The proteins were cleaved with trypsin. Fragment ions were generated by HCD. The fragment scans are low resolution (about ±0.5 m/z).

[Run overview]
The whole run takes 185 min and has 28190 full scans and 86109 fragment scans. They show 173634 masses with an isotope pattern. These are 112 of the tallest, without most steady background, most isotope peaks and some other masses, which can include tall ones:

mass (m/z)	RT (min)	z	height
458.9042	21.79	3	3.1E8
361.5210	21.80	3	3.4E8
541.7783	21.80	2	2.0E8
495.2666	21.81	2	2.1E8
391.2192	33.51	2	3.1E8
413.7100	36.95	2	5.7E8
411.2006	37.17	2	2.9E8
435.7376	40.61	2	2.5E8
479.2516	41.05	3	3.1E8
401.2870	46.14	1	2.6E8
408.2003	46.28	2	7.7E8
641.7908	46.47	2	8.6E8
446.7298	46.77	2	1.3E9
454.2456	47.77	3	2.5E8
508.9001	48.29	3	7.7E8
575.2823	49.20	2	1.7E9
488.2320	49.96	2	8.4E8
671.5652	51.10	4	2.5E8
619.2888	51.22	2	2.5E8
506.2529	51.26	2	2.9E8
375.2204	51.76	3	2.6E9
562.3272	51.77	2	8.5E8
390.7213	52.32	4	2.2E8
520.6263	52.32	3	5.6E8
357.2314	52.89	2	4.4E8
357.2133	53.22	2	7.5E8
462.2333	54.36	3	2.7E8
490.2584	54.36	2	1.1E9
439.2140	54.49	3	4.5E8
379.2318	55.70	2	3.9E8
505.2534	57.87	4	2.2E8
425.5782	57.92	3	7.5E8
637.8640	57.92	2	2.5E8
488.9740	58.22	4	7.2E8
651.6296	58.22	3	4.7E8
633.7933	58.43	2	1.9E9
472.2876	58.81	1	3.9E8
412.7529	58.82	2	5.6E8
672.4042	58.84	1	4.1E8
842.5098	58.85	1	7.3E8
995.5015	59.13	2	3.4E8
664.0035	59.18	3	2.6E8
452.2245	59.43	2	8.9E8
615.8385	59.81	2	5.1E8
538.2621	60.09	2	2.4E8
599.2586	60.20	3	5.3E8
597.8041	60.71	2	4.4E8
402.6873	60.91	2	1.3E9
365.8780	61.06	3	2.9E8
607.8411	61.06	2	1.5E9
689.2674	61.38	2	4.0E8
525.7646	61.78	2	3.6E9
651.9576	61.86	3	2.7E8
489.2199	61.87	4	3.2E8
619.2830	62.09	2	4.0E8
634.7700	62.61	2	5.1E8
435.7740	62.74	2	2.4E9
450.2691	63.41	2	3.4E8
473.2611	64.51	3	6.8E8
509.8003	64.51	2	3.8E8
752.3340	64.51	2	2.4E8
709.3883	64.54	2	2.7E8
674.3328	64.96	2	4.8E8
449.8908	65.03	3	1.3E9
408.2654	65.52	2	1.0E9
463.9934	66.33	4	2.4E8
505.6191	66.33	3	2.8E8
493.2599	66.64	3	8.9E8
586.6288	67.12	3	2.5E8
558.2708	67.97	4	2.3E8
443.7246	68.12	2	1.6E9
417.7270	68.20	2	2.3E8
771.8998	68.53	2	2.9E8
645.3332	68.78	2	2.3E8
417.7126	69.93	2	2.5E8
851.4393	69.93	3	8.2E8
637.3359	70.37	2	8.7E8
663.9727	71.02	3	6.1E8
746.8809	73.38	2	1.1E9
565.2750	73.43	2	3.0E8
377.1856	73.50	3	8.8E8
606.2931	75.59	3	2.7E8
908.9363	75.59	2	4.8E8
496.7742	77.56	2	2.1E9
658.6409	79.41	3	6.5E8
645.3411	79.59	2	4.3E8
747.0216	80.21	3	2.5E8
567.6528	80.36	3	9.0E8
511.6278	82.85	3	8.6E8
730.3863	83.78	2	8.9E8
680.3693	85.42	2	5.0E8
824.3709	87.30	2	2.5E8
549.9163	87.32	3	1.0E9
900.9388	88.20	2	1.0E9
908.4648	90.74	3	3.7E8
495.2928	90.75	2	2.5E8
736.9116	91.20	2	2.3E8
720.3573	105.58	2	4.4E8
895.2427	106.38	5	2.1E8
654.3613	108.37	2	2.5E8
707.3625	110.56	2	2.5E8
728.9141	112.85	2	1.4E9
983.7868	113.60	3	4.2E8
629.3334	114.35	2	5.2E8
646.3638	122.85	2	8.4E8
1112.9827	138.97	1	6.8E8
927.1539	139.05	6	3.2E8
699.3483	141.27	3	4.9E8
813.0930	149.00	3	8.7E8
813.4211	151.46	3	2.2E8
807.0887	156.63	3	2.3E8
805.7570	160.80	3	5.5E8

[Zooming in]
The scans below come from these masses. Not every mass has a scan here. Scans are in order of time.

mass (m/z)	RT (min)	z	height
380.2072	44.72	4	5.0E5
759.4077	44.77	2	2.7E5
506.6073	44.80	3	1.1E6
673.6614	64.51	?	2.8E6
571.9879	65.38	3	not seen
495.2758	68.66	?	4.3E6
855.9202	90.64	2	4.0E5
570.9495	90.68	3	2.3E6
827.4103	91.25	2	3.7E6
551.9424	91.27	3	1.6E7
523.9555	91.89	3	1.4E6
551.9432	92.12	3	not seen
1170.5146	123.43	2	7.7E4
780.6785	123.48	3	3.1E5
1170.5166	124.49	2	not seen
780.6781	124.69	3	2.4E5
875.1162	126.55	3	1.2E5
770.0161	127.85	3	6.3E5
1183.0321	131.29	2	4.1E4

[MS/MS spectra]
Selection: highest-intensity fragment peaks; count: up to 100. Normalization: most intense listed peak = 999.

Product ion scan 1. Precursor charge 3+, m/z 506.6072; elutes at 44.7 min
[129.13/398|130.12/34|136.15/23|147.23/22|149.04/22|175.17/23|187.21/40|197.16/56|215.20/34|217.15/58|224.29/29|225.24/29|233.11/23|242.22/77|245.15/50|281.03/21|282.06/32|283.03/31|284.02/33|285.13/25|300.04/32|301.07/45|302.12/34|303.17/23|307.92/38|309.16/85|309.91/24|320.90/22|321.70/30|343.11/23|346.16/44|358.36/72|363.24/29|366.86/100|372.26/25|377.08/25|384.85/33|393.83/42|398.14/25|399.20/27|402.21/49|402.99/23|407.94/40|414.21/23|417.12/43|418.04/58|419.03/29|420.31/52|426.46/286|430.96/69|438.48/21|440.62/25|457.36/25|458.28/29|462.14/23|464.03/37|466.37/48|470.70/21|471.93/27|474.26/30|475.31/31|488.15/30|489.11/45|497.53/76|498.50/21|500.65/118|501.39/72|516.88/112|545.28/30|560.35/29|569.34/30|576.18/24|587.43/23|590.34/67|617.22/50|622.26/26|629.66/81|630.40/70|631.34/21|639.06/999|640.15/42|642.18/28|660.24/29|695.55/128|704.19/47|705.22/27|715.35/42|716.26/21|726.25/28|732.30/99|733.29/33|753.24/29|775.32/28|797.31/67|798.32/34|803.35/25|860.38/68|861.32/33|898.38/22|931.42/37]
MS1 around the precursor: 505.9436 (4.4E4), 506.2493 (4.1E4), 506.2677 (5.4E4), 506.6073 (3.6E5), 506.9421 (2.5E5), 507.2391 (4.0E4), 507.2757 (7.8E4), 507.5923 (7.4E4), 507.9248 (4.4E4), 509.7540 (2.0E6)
Proposed peptide: KQSQDQATQISKR [very high, 98%]
Peak labels:
175.17  y1
732.30  y6
366.86  y6++
695.55  y12++
129.13  b2++
715.35  b6
500.65  parent-H2O+++
716.26  b6 M+1
733.29  y6 M+1

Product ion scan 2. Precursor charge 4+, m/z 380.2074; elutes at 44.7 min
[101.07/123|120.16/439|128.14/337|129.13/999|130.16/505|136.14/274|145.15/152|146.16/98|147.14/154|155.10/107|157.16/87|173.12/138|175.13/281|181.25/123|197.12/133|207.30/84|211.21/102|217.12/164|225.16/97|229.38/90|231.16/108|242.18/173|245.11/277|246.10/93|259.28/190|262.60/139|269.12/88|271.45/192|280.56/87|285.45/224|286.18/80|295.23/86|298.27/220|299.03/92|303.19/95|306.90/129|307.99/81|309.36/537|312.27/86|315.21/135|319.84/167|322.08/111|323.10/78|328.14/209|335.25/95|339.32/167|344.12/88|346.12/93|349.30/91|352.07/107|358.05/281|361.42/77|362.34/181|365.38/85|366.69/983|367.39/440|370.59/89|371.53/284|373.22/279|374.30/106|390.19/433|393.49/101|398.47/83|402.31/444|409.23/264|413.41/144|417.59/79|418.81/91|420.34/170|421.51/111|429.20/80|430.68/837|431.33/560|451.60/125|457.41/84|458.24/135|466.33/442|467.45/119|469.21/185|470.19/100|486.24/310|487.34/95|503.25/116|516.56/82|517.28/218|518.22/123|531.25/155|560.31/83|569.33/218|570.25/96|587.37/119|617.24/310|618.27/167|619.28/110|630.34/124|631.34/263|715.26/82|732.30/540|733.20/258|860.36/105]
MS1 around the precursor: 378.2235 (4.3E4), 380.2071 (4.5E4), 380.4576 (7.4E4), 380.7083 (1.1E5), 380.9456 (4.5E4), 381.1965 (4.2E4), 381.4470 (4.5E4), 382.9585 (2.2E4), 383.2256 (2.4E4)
The same neutral mass as scan 1, in a different charge state and at about the same time. Shared peaks include that scan's b2++, b6, y1, y6 and y6++.
Proposed peptide: KQSQDQATQISKR [very high, 99%]
Peak labels:
175.13  y1
303.19  y2
390.19  y3
503.25  y4
732.30  y6
366.69  y6++
402.31  y7++
466.33  y8++
129.13  b2++
344.12  b3
587.37  b5
715.26  b6
101.07  a1
631.34  y5 or y11++
733.20  y6 M+1

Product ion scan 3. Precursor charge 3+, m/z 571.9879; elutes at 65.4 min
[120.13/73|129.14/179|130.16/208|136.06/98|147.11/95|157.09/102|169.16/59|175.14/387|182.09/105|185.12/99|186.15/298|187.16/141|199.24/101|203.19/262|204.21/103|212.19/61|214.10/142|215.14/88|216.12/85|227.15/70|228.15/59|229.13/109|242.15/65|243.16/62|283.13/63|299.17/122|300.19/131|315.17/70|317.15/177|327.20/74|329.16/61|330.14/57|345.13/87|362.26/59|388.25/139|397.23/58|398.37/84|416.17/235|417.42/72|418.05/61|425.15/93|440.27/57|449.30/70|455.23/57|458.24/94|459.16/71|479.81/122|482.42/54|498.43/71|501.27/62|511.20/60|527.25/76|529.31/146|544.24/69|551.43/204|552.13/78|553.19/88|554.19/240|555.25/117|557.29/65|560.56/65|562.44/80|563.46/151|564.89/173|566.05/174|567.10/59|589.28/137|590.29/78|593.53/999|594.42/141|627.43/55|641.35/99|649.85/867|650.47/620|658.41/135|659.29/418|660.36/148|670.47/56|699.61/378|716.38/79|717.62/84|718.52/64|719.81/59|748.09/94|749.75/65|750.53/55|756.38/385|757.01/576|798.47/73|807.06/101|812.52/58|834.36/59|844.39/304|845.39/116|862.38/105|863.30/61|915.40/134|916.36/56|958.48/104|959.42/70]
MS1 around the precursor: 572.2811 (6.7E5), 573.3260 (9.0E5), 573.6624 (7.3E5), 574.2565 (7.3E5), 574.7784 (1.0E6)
Proposed peptide: TTNVLGAVNK[+57.0215]PLSSAGK [high, 90%]
Peak labels:
147.11  y1
362.26  y4
449.30  y5
659.29  y7
844.39  y8
958.48  y9
479.81  y9++
564.89  y11++
593.53  y12++
649.85  y13++
699.61  y14++
807.06  y16++
203.19  b2
317.15  b3
416.17  b4
345.13  y4-NH3
544.24  y6-H2O
511.20  b5-H2O
175.14  a2
529.31  b5 or y10++
756.38  b8 or y15++
566.05  parent-H2O+++
660.36  y7 M+1
845.39  y8 M+1
959.42  y9 M+1

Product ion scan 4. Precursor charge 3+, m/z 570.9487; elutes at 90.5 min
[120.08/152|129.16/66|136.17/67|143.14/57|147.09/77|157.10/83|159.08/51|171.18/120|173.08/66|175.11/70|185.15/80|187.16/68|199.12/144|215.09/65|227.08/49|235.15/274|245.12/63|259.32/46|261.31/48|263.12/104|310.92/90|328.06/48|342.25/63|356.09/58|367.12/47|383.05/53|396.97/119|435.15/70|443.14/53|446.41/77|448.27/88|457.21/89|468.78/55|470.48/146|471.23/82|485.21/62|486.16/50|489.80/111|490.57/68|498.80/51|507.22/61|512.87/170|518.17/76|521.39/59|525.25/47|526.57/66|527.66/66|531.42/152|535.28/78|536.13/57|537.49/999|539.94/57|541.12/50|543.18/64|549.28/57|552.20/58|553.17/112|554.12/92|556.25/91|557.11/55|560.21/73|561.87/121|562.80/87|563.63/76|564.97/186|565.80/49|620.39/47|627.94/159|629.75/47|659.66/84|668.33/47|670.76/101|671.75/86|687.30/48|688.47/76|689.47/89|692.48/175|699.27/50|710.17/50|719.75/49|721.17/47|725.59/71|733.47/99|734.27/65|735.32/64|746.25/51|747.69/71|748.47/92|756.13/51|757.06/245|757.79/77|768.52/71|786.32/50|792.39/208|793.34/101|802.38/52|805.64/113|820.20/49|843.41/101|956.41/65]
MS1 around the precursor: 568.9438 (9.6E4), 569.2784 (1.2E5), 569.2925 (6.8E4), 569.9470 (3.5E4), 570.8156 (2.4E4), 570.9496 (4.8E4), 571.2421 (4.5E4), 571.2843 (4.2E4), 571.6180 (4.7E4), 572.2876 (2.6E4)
Proposed peptide: TPEEEFSVGDK[+57.0215]LFR [high, 90%]
Peak labels:
175.11  y1
620.39  y4
310.92  y4++
792.39  y6
396.97  y6++
489.80  y8++
627.94  y10++
692.48  y11++
757.06  y12++
805.64  y13++
199.12  b2
328.06  b3
457.21  b4
733.47  b6
820.20  b7
157.10  y1-H2O
171.18  a2
537.49  y13+++ or b10-H2O++
564.97  parent-H2O+++
120.08  imm F
793.34  y6 M+1

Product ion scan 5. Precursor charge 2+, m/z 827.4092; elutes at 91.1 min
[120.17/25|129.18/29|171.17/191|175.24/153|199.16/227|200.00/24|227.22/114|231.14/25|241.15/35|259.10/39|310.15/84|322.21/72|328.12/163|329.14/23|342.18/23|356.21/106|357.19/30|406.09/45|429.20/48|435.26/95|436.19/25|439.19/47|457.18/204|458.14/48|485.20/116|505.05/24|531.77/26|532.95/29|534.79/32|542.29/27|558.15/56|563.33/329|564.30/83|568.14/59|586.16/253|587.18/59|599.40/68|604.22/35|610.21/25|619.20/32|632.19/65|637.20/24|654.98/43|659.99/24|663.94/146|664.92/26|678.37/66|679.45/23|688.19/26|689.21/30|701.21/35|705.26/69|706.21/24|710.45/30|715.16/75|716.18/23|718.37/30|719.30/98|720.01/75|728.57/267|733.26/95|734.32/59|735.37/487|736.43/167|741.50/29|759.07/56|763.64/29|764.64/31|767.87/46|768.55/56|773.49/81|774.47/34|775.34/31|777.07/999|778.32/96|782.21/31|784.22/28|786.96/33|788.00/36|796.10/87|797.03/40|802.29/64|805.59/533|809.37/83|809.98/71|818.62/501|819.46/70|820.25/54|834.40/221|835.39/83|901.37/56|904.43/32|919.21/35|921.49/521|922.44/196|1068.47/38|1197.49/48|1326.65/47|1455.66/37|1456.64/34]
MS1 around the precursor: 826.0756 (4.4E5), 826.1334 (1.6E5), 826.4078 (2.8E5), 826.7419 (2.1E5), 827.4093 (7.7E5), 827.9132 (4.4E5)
Relative to scan 4, this peptide measures about 57.02 Da lighter. The peaks in common include that scan's b2, b3, b4, b6 and y1. Shifted by that mass, divided by the ion's charge: scan 4's y4 to 563.33, y6 to 735.37, y11++ to 663.94, y12++ to 728.57, y13++ to 777.07.
Proposed peptide: TPEEEFSVGDKLFR [very high, 99%]
Peak labels:
175.24  y1
322.21  y2
435.26  y3
563.33  y4
678.37  y5
735.37  y6
834.40  y7
921.49  y8
1068.47  y9
534.79  y9++
1326.65  y11
663.94  y11++
1455.66  y12
728.57  y12++
777.07  y13++
199.16  b2
328.12  b3
457.18  b4
586.16  b5
733.26  b6
718.37  y6-NH3
904.43  y8-NH3
719.30  y12-H2O++
310.15  b3-H2O
439.19  b4-H2O
568.14  b5-H2O
802.29  b7-H2O
901.37  b8-H2O
171.17  a2
429.20  a4
558.15  a5
705.26  a6
818.62  parent-H2O++
120.17  imm F
436.19  y3 M+1
458.14  b4 M+1
564.30  y4 M+1
587.18  b5 M+1
679.45  y5 M+1
734.32  b6 M+1
736.43  y6 M+1
835.39  y7 M+1
922.44  y8 M+1
1456.64  y12 M+1

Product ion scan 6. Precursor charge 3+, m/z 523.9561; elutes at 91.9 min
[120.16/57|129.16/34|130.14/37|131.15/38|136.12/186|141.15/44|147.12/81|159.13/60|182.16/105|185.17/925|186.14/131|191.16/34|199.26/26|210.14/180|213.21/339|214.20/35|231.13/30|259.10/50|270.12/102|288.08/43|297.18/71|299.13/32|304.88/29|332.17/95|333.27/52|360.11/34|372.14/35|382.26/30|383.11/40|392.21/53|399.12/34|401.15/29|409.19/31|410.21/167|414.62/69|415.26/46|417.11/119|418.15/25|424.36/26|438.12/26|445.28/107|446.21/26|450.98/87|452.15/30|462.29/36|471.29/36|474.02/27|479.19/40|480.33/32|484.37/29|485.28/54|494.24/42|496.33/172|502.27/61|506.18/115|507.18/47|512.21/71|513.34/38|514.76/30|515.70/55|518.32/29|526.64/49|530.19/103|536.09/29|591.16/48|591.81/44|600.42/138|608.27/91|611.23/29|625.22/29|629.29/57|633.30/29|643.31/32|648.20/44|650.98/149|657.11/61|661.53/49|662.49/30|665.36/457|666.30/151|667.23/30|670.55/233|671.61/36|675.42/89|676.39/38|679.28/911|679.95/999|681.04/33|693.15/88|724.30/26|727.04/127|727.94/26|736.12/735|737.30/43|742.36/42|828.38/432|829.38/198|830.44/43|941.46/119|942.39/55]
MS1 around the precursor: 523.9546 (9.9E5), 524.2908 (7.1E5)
Proposed peptide: VLGTEELYGYLK[+57.0215]K [high, 90%]
Peak labels:
147.12  y1
332.17  y2
445.28  y3
608.27  y4
665.36  y5
828.38  y6
941.46  y7
600.42  y9++
650.98  y10++
679.28  y11++
736.12  y12++
213.21  b2
270.12  b3
629.29  b6
742.36  b7
670.55  y11-H2O++
727.04  y12-H2O++
185.17  a2
136.12  imm Y
446.21  y3 M+1
666.30  y5 M+1
829.38  y6 M+1
942.39  y7 M+1

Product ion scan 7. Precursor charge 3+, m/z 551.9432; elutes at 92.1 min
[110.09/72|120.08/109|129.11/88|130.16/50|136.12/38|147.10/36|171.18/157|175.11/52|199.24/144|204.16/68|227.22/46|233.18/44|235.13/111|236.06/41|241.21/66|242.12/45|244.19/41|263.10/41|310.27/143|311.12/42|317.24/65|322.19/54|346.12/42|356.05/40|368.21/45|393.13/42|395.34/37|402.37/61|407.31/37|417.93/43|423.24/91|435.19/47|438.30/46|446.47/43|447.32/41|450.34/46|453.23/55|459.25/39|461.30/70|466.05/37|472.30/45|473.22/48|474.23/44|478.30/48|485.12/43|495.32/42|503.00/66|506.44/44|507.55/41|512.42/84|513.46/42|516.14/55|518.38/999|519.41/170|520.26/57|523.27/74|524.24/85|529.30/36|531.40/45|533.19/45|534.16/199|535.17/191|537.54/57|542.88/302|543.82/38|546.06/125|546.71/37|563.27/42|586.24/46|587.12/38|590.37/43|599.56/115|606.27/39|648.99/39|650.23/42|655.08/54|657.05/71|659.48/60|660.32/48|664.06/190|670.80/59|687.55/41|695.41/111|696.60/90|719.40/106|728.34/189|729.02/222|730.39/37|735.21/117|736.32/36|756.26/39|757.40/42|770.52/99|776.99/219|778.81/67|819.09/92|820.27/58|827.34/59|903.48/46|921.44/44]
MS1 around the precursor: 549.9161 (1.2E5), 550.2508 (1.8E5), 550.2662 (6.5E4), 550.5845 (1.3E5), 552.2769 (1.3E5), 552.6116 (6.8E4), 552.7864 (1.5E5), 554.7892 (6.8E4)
Same neutral mass as scan 5, in a different charge state. Recurring here: that scan's y1, y2, y3, y6, y8, y11++, y12++ and y13++.
Proposed peptide: TPEEEFSVGDKLFR [very high, 99%]
Peak labels:
175.11  y1
322.19  y2
435.19  y3
735.21  y6
921.44  y8
599.56  y10++
664.06  y11++
728.34  y12++
776.99  y13++
518.38  y13+++
199.24  b2
586.24  b5
719.40  y12-H2O++
310.27  b3-H2O
171.18  a2
120.08  imm F
736.32  y6 M+1

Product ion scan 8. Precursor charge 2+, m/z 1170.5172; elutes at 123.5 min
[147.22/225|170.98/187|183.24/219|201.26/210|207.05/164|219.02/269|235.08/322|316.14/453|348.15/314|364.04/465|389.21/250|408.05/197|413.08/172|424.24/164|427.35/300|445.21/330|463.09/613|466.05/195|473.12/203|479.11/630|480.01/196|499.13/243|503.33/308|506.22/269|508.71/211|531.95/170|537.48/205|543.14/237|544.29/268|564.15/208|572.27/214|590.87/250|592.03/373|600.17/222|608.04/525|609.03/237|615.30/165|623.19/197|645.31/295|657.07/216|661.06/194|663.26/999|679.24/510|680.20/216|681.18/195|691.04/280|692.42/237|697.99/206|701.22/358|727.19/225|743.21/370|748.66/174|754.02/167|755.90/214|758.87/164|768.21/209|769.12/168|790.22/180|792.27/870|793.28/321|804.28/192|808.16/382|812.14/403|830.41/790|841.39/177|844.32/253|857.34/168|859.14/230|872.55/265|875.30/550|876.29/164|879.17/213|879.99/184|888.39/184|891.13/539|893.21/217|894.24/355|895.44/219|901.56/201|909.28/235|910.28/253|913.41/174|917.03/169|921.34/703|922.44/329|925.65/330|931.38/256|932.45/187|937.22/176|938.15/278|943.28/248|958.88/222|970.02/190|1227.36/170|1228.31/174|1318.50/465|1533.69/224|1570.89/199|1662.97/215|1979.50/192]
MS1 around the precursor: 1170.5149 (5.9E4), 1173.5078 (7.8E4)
Proposed peptide: M[+31.9898]AEDEAETIGNLIEEC[+57.0215]GGLEK [high, 90%]
Peak labels:
389.21  y3
503.33  y5
663.26  y6
792.27  y7
921.34  y8
1318.50  y12
931.38  y17++
235.08  b2
364.04  b3
479.11  b4
608.04  b5
679.24  b6
808.16  b7
909.28  b8
645.31  y6-H2O
661.06  b6-H2O
790.22  b7-H2O
207.05  a2
480.01  b4 M+1
609.03  b5 M+1
680.20  b6 M+1
793.28  y7 M+1
922.44  y8 M+1

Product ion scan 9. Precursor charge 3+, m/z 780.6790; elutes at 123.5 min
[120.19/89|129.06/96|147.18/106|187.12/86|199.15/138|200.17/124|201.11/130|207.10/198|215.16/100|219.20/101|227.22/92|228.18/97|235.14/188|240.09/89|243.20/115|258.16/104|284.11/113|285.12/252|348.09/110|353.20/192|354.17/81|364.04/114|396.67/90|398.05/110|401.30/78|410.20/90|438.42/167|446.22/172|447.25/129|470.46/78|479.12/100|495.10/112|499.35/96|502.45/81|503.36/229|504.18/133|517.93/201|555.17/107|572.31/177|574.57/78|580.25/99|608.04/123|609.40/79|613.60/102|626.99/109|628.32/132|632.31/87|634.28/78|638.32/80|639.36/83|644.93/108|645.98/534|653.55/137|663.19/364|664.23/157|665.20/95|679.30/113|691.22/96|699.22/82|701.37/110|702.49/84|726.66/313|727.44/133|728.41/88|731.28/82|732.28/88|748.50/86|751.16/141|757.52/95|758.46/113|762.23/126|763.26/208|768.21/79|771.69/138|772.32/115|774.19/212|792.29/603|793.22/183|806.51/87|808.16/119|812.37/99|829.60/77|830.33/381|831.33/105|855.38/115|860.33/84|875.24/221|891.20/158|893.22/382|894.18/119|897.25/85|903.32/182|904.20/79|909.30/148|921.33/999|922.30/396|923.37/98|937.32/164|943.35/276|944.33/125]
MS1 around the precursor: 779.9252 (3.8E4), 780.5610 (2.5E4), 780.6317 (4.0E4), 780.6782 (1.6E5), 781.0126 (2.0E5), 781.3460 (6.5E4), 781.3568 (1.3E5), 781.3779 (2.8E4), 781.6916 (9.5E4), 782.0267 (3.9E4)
Same neutral mass as scan 8, in a different charge state and at about the same time. Shared peaks include that scan's b5, b6, b7, b8, y5, y6, y7 and y8.
Proposed peptide: M[+31.9898]AEDEAETIGNLIEEC[+57.0215]GGLEK [high, 85%]
Peak labels:
147.18  y1
446.22  y4
503.36  y5
663.19  y6
792.29  y7
921.33  y8
574.57  y10++
235.14  b2
364.04  b3
479.12  b4
608.04  b5
679.30  b6
808.16  b7
909.30  b8
830.33  b15-H2O++
664.23  y6 M+1
793.22  y7 M+1
922.30  y8 M+1

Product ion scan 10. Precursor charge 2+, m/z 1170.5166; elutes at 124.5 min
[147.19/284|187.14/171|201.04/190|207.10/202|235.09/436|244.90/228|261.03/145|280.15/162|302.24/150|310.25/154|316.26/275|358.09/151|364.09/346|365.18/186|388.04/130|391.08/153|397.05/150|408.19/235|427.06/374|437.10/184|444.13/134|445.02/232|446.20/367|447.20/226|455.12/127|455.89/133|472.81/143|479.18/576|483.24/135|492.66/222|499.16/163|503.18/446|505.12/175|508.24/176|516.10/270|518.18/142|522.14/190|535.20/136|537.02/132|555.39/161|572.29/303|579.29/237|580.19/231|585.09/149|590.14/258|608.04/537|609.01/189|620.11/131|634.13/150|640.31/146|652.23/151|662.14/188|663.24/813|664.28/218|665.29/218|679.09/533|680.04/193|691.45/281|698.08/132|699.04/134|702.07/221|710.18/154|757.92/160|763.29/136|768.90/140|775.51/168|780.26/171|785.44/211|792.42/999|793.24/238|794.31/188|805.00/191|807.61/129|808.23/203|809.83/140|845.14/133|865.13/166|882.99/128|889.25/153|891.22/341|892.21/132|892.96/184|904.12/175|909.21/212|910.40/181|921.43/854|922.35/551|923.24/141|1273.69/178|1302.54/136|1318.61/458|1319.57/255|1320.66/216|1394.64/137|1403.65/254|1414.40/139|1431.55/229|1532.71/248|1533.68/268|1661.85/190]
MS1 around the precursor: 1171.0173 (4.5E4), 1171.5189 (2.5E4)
The same precursor as scan 8. Recurring here: that scan's b6, b7, b8, y5, y6, y7, y8 and y12.
Proposed peptide: M[+31.9898]AEDEAETIGNLIEEC[+57.0215]GGLEK [high, 90%]
Peak labels:
147.19  y1
446.20  y4
503.18  y5
663.24  y6
792.42  y7
921.43  y8
1318.61  y12
1431.55  y13
1532.71  y14
1661.85  y15
235.09  b2
364.09  b3
479.18  b4
608.04  b5
679.09  b6
808.23  b7
909.21  b8
590.14  b5-H2O
891.22  b8-H2O
207.10  a2
780.26  a7
609.01  b5 M+1
664.28  y6 M+1
680.04  b6 M+1
793.24  y7 M+1
892.21  b8-H2O M+1
922.35  y8 M+1
1319.57  y12 M+1
1533.68  y14 M+1

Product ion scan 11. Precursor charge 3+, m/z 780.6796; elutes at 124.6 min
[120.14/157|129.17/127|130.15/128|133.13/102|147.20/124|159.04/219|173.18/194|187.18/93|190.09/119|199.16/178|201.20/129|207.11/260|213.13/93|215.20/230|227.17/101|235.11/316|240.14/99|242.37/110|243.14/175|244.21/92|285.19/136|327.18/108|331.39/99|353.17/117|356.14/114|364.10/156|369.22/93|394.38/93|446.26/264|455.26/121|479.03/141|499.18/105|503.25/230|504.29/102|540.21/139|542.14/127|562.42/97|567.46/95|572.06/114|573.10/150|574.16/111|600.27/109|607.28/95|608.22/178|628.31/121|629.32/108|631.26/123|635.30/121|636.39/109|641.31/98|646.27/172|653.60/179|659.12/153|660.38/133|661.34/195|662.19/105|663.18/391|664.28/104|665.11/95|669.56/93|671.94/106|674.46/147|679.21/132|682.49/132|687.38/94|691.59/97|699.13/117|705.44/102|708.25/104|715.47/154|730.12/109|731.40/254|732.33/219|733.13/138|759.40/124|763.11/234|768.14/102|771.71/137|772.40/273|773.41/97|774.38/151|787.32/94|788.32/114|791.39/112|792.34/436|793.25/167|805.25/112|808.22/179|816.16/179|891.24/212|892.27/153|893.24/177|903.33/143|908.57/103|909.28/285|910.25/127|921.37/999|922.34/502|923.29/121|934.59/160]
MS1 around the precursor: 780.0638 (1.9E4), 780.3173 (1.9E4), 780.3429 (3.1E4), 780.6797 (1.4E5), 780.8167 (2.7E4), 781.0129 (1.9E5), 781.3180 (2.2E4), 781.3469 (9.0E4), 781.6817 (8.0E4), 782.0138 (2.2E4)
Same neutral mass as scan 10, at another charge and at about the same time. The peaks in common include that scan's b6, b7, b8, y4, y5, y6, y7 and y8.
Proposed peptide: M[+31.9898]AEDEAETIGNLIEEC[+57.0215]GGLEK [high, 90%]
Peak labels:
446.26  y4
503.25  y5
663.18  y6
792.34  y7
921.37  y8
631.26  y11++
235.11  b2
364.10  b3
479.03  b4
608.22  b5
679.21  b6
808.22  b7
909.28  b8
540.21  b10++
646.27  y6-NH3
903.33  y8-H2O
891.24  b8-H2O
504.29  y5 M+1
664.28  y6 M+1
793.25  y7 M+1
892.27  b8-H2O M+1
910.25  b8 M+1
922.34  y8 M+1

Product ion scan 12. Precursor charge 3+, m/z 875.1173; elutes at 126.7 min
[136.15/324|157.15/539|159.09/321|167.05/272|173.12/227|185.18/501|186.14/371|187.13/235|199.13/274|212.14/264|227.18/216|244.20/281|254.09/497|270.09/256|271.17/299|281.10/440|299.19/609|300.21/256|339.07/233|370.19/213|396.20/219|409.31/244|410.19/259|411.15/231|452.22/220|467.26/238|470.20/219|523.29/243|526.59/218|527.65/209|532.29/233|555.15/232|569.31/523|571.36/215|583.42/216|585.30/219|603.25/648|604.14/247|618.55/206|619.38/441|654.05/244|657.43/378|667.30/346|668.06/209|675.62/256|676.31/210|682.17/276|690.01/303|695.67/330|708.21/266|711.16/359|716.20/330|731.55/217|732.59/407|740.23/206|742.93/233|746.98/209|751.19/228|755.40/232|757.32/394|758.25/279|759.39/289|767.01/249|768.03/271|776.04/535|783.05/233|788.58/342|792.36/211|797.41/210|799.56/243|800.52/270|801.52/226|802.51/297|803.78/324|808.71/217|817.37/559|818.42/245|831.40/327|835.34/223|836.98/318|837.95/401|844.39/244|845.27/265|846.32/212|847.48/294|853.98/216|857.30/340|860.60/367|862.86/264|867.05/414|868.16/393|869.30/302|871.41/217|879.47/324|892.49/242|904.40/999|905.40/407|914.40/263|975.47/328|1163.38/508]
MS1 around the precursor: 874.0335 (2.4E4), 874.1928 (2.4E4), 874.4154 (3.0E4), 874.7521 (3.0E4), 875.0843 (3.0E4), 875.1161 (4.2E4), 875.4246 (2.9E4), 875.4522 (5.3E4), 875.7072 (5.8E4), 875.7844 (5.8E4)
Proposed peptide: GGPSPGDVEAIK[+57.0215]NAIANASTLAEVER [moderate, 65%]
Peak labels:
532.29  y4
603.25  y5
716.20  y6
817.37  y7
409.31  y7++
904.40  y8
975.47  y9
879.47  y16++
914.40  y17++
1163.38  y22++
776.04  y22+++
212.14  b3
299.19  b4
396.20  b5
667.30  b8
583.42  b12++
676.31  b14++
732.59  b15++
768.03  b16++
860.60  b18++
281.10  b4-H2O
604.14  y5 M+1
818.42  y7 M+1
905.40  y8 M+1

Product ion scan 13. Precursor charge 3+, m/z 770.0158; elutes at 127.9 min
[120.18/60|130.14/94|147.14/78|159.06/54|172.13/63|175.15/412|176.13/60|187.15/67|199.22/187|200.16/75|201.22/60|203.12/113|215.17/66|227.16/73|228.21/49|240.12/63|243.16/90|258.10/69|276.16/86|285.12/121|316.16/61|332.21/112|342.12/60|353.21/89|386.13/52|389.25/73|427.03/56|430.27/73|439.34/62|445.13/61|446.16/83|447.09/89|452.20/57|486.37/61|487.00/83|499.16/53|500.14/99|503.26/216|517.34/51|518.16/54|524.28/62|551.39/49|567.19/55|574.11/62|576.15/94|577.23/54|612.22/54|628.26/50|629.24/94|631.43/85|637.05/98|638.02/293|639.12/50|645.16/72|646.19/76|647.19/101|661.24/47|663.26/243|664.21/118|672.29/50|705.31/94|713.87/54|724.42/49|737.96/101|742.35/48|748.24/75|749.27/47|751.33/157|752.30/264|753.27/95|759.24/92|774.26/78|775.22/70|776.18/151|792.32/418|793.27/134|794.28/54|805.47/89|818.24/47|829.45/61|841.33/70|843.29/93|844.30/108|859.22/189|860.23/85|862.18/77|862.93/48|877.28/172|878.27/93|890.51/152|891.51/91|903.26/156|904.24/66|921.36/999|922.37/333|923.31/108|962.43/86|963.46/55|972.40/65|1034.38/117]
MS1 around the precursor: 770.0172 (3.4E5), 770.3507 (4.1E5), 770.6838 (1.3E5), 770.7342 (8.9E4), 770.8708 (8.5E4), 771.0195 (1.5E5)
Compared with scan 9, this peptide measures about 31.99 Da lighter. Recurring here: scan 9's y1, y4, y5, y6, y7 and y8. Moved by the same mass: scan 9's b2 to 203.12, b4 to 447.09, b5 to 576.15, b6 to 647.19, b7 to 776.18.
Proposed peptide: MAEDEAETIGNLIEEC[+57.0215]GGLEK [very high, 99%]
Peak labels:
147.14  y1
276.16  y2
389.25  y3
446.16  y4
503.26  y5
663.26  y6
792.32  y7
921.36  y8
1034.38  y9
631.43  y11++
203.12  b2
447.09  b4
576.15  b5
647.19  b6
776.18  b7
877.28  b8
524.28  b10++
638.02  b12++
258.10  y2-H2O
774.26  y7-H2O
859.22  b8-H2O
972.40  b9-H2O
175.15  a2
332.21  y6++ or b3
759.24  b14++ or b7-NH3
903.26  b16++ or y8-H2O
664.21  y6 M+1
793.27  y7 M+1
860.23  b8-H2O M+1
878.27  b8 M+1
922.37  y8 M+1

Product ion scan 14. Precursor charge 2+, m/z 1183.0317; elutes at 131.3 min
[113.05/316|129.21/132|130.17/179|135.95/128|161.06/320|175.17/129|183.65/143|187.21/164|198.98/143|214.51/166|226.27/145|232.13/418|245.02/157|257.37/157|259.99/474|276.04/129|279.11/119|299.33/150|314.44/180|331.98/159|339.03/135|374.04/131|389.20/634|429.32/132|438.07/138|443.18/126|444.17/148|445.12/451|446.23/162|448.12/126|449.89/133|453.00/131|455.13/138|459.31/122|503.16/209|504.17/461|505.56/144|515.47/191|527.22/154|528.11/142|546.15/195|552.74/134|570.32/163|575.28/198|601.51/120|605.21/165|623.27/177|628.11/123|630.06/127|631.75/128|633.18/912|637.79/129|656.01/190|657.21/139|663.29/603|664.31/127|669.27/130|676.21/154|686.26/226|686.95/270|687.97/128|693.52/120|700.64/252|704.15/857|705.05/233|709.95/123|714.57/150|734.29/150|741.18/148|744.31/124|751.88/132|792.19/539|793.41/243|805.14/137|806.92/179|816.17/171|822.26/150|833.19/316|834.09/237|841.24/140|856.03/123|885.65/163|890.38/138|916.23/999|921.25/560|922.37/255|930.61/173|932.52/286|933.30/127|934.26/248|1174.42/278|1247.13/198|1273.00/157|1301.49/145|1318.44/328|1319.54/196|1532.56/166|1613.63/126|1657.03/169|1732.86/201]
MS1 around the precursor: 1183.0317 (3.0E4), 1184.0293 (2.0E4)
Compared with scan 13, the neutral mass is about 57.02 Da heavier. The peaks in common include scan 13's y2, y3, y5, y6, y7 and y8. Shifted by that mass: scan 13's b2 to 259.99, b4 to 504.17, b5 to 633.18, b6 to 704.15, b7 to 833.19.
Proposed peptide: [+57.0215]-MAEDEAETIGNLIEEC[+57.0215]GGLEK [low, 60%] / M[+57.0215]AEDEAETIGNLIEEC[+57.0215]GGLEK [very low, 10%]
Peak labels (best match):
276.04  y2
389.20  y3
503.16  y5
663.29  y6
792.19  y7
921.25  y8
1318.44  y12
1532.56  y14
1732.86  y16
259.99  b2
504.17  b4
633.18  b5
704.15  b6
833.19  b7
934.26  b8
1301.49  y12-NH3
686.26  b6-H2O
916.23  b8-H2O
161.06  a1
232.13  a2
605.21  a5
676.21  a6
805.14  a7
664.31  y6 M+1
705.05  b6 M+1
922.37  y8 M+1
1319.54  y12 M+1

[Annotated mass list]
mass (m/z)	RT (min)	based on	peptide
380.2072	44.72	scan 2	KQSQDQATQISKR
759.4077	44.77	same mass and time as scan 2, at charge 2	KQSQDQATQISKR
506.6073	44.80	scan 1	KQSQDQATQISKR
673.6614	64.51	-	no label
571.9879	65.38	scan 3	TTNVLGAVNK[+57.0215]PLSSAGK
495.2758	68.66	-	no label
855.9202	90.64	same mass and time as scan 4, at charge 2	TPEEEFSVGDK[+57.0215]LFR
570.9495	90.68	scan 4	TPEEEFSVGDK[+57.0215]LFR
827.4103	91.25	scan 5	TPEEEFSVGDKLFR
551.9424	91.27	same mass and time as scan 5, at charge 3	TPEEEFSVGDKLFR
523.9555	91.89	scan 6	VLGTEELYGYLK[+57.0215]K
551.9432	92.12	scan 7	TPEEEFSVGDKLFR
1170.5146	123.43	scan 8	M[+31.9898]AEDEAETIGNLIEEC[+57.0215]GGLEK
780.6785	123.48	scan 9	M[+31.9898]AEDEAETIGNLIEEC[+57.0215]GGLEK
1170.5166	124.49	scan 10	M[+31.9898]AEDEAETIGNLIEEC[+57.0215]GGLEK
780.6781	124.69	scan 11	M[+31.9898]AEDEAETIGNLIEEC[+57.0215]GGLEK
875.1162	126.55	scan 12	GGPSPGDVEAIK[+57.0215]NAIANASTLAEVER (uncertain)
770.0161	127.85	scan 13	MAEDEAETIGNLIEEC[+57.0215]GGLEK
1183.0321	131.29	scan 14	[+57.0215]-MAEDEAETIGNLIEEC[+57.0215]GGLEK (uncertain)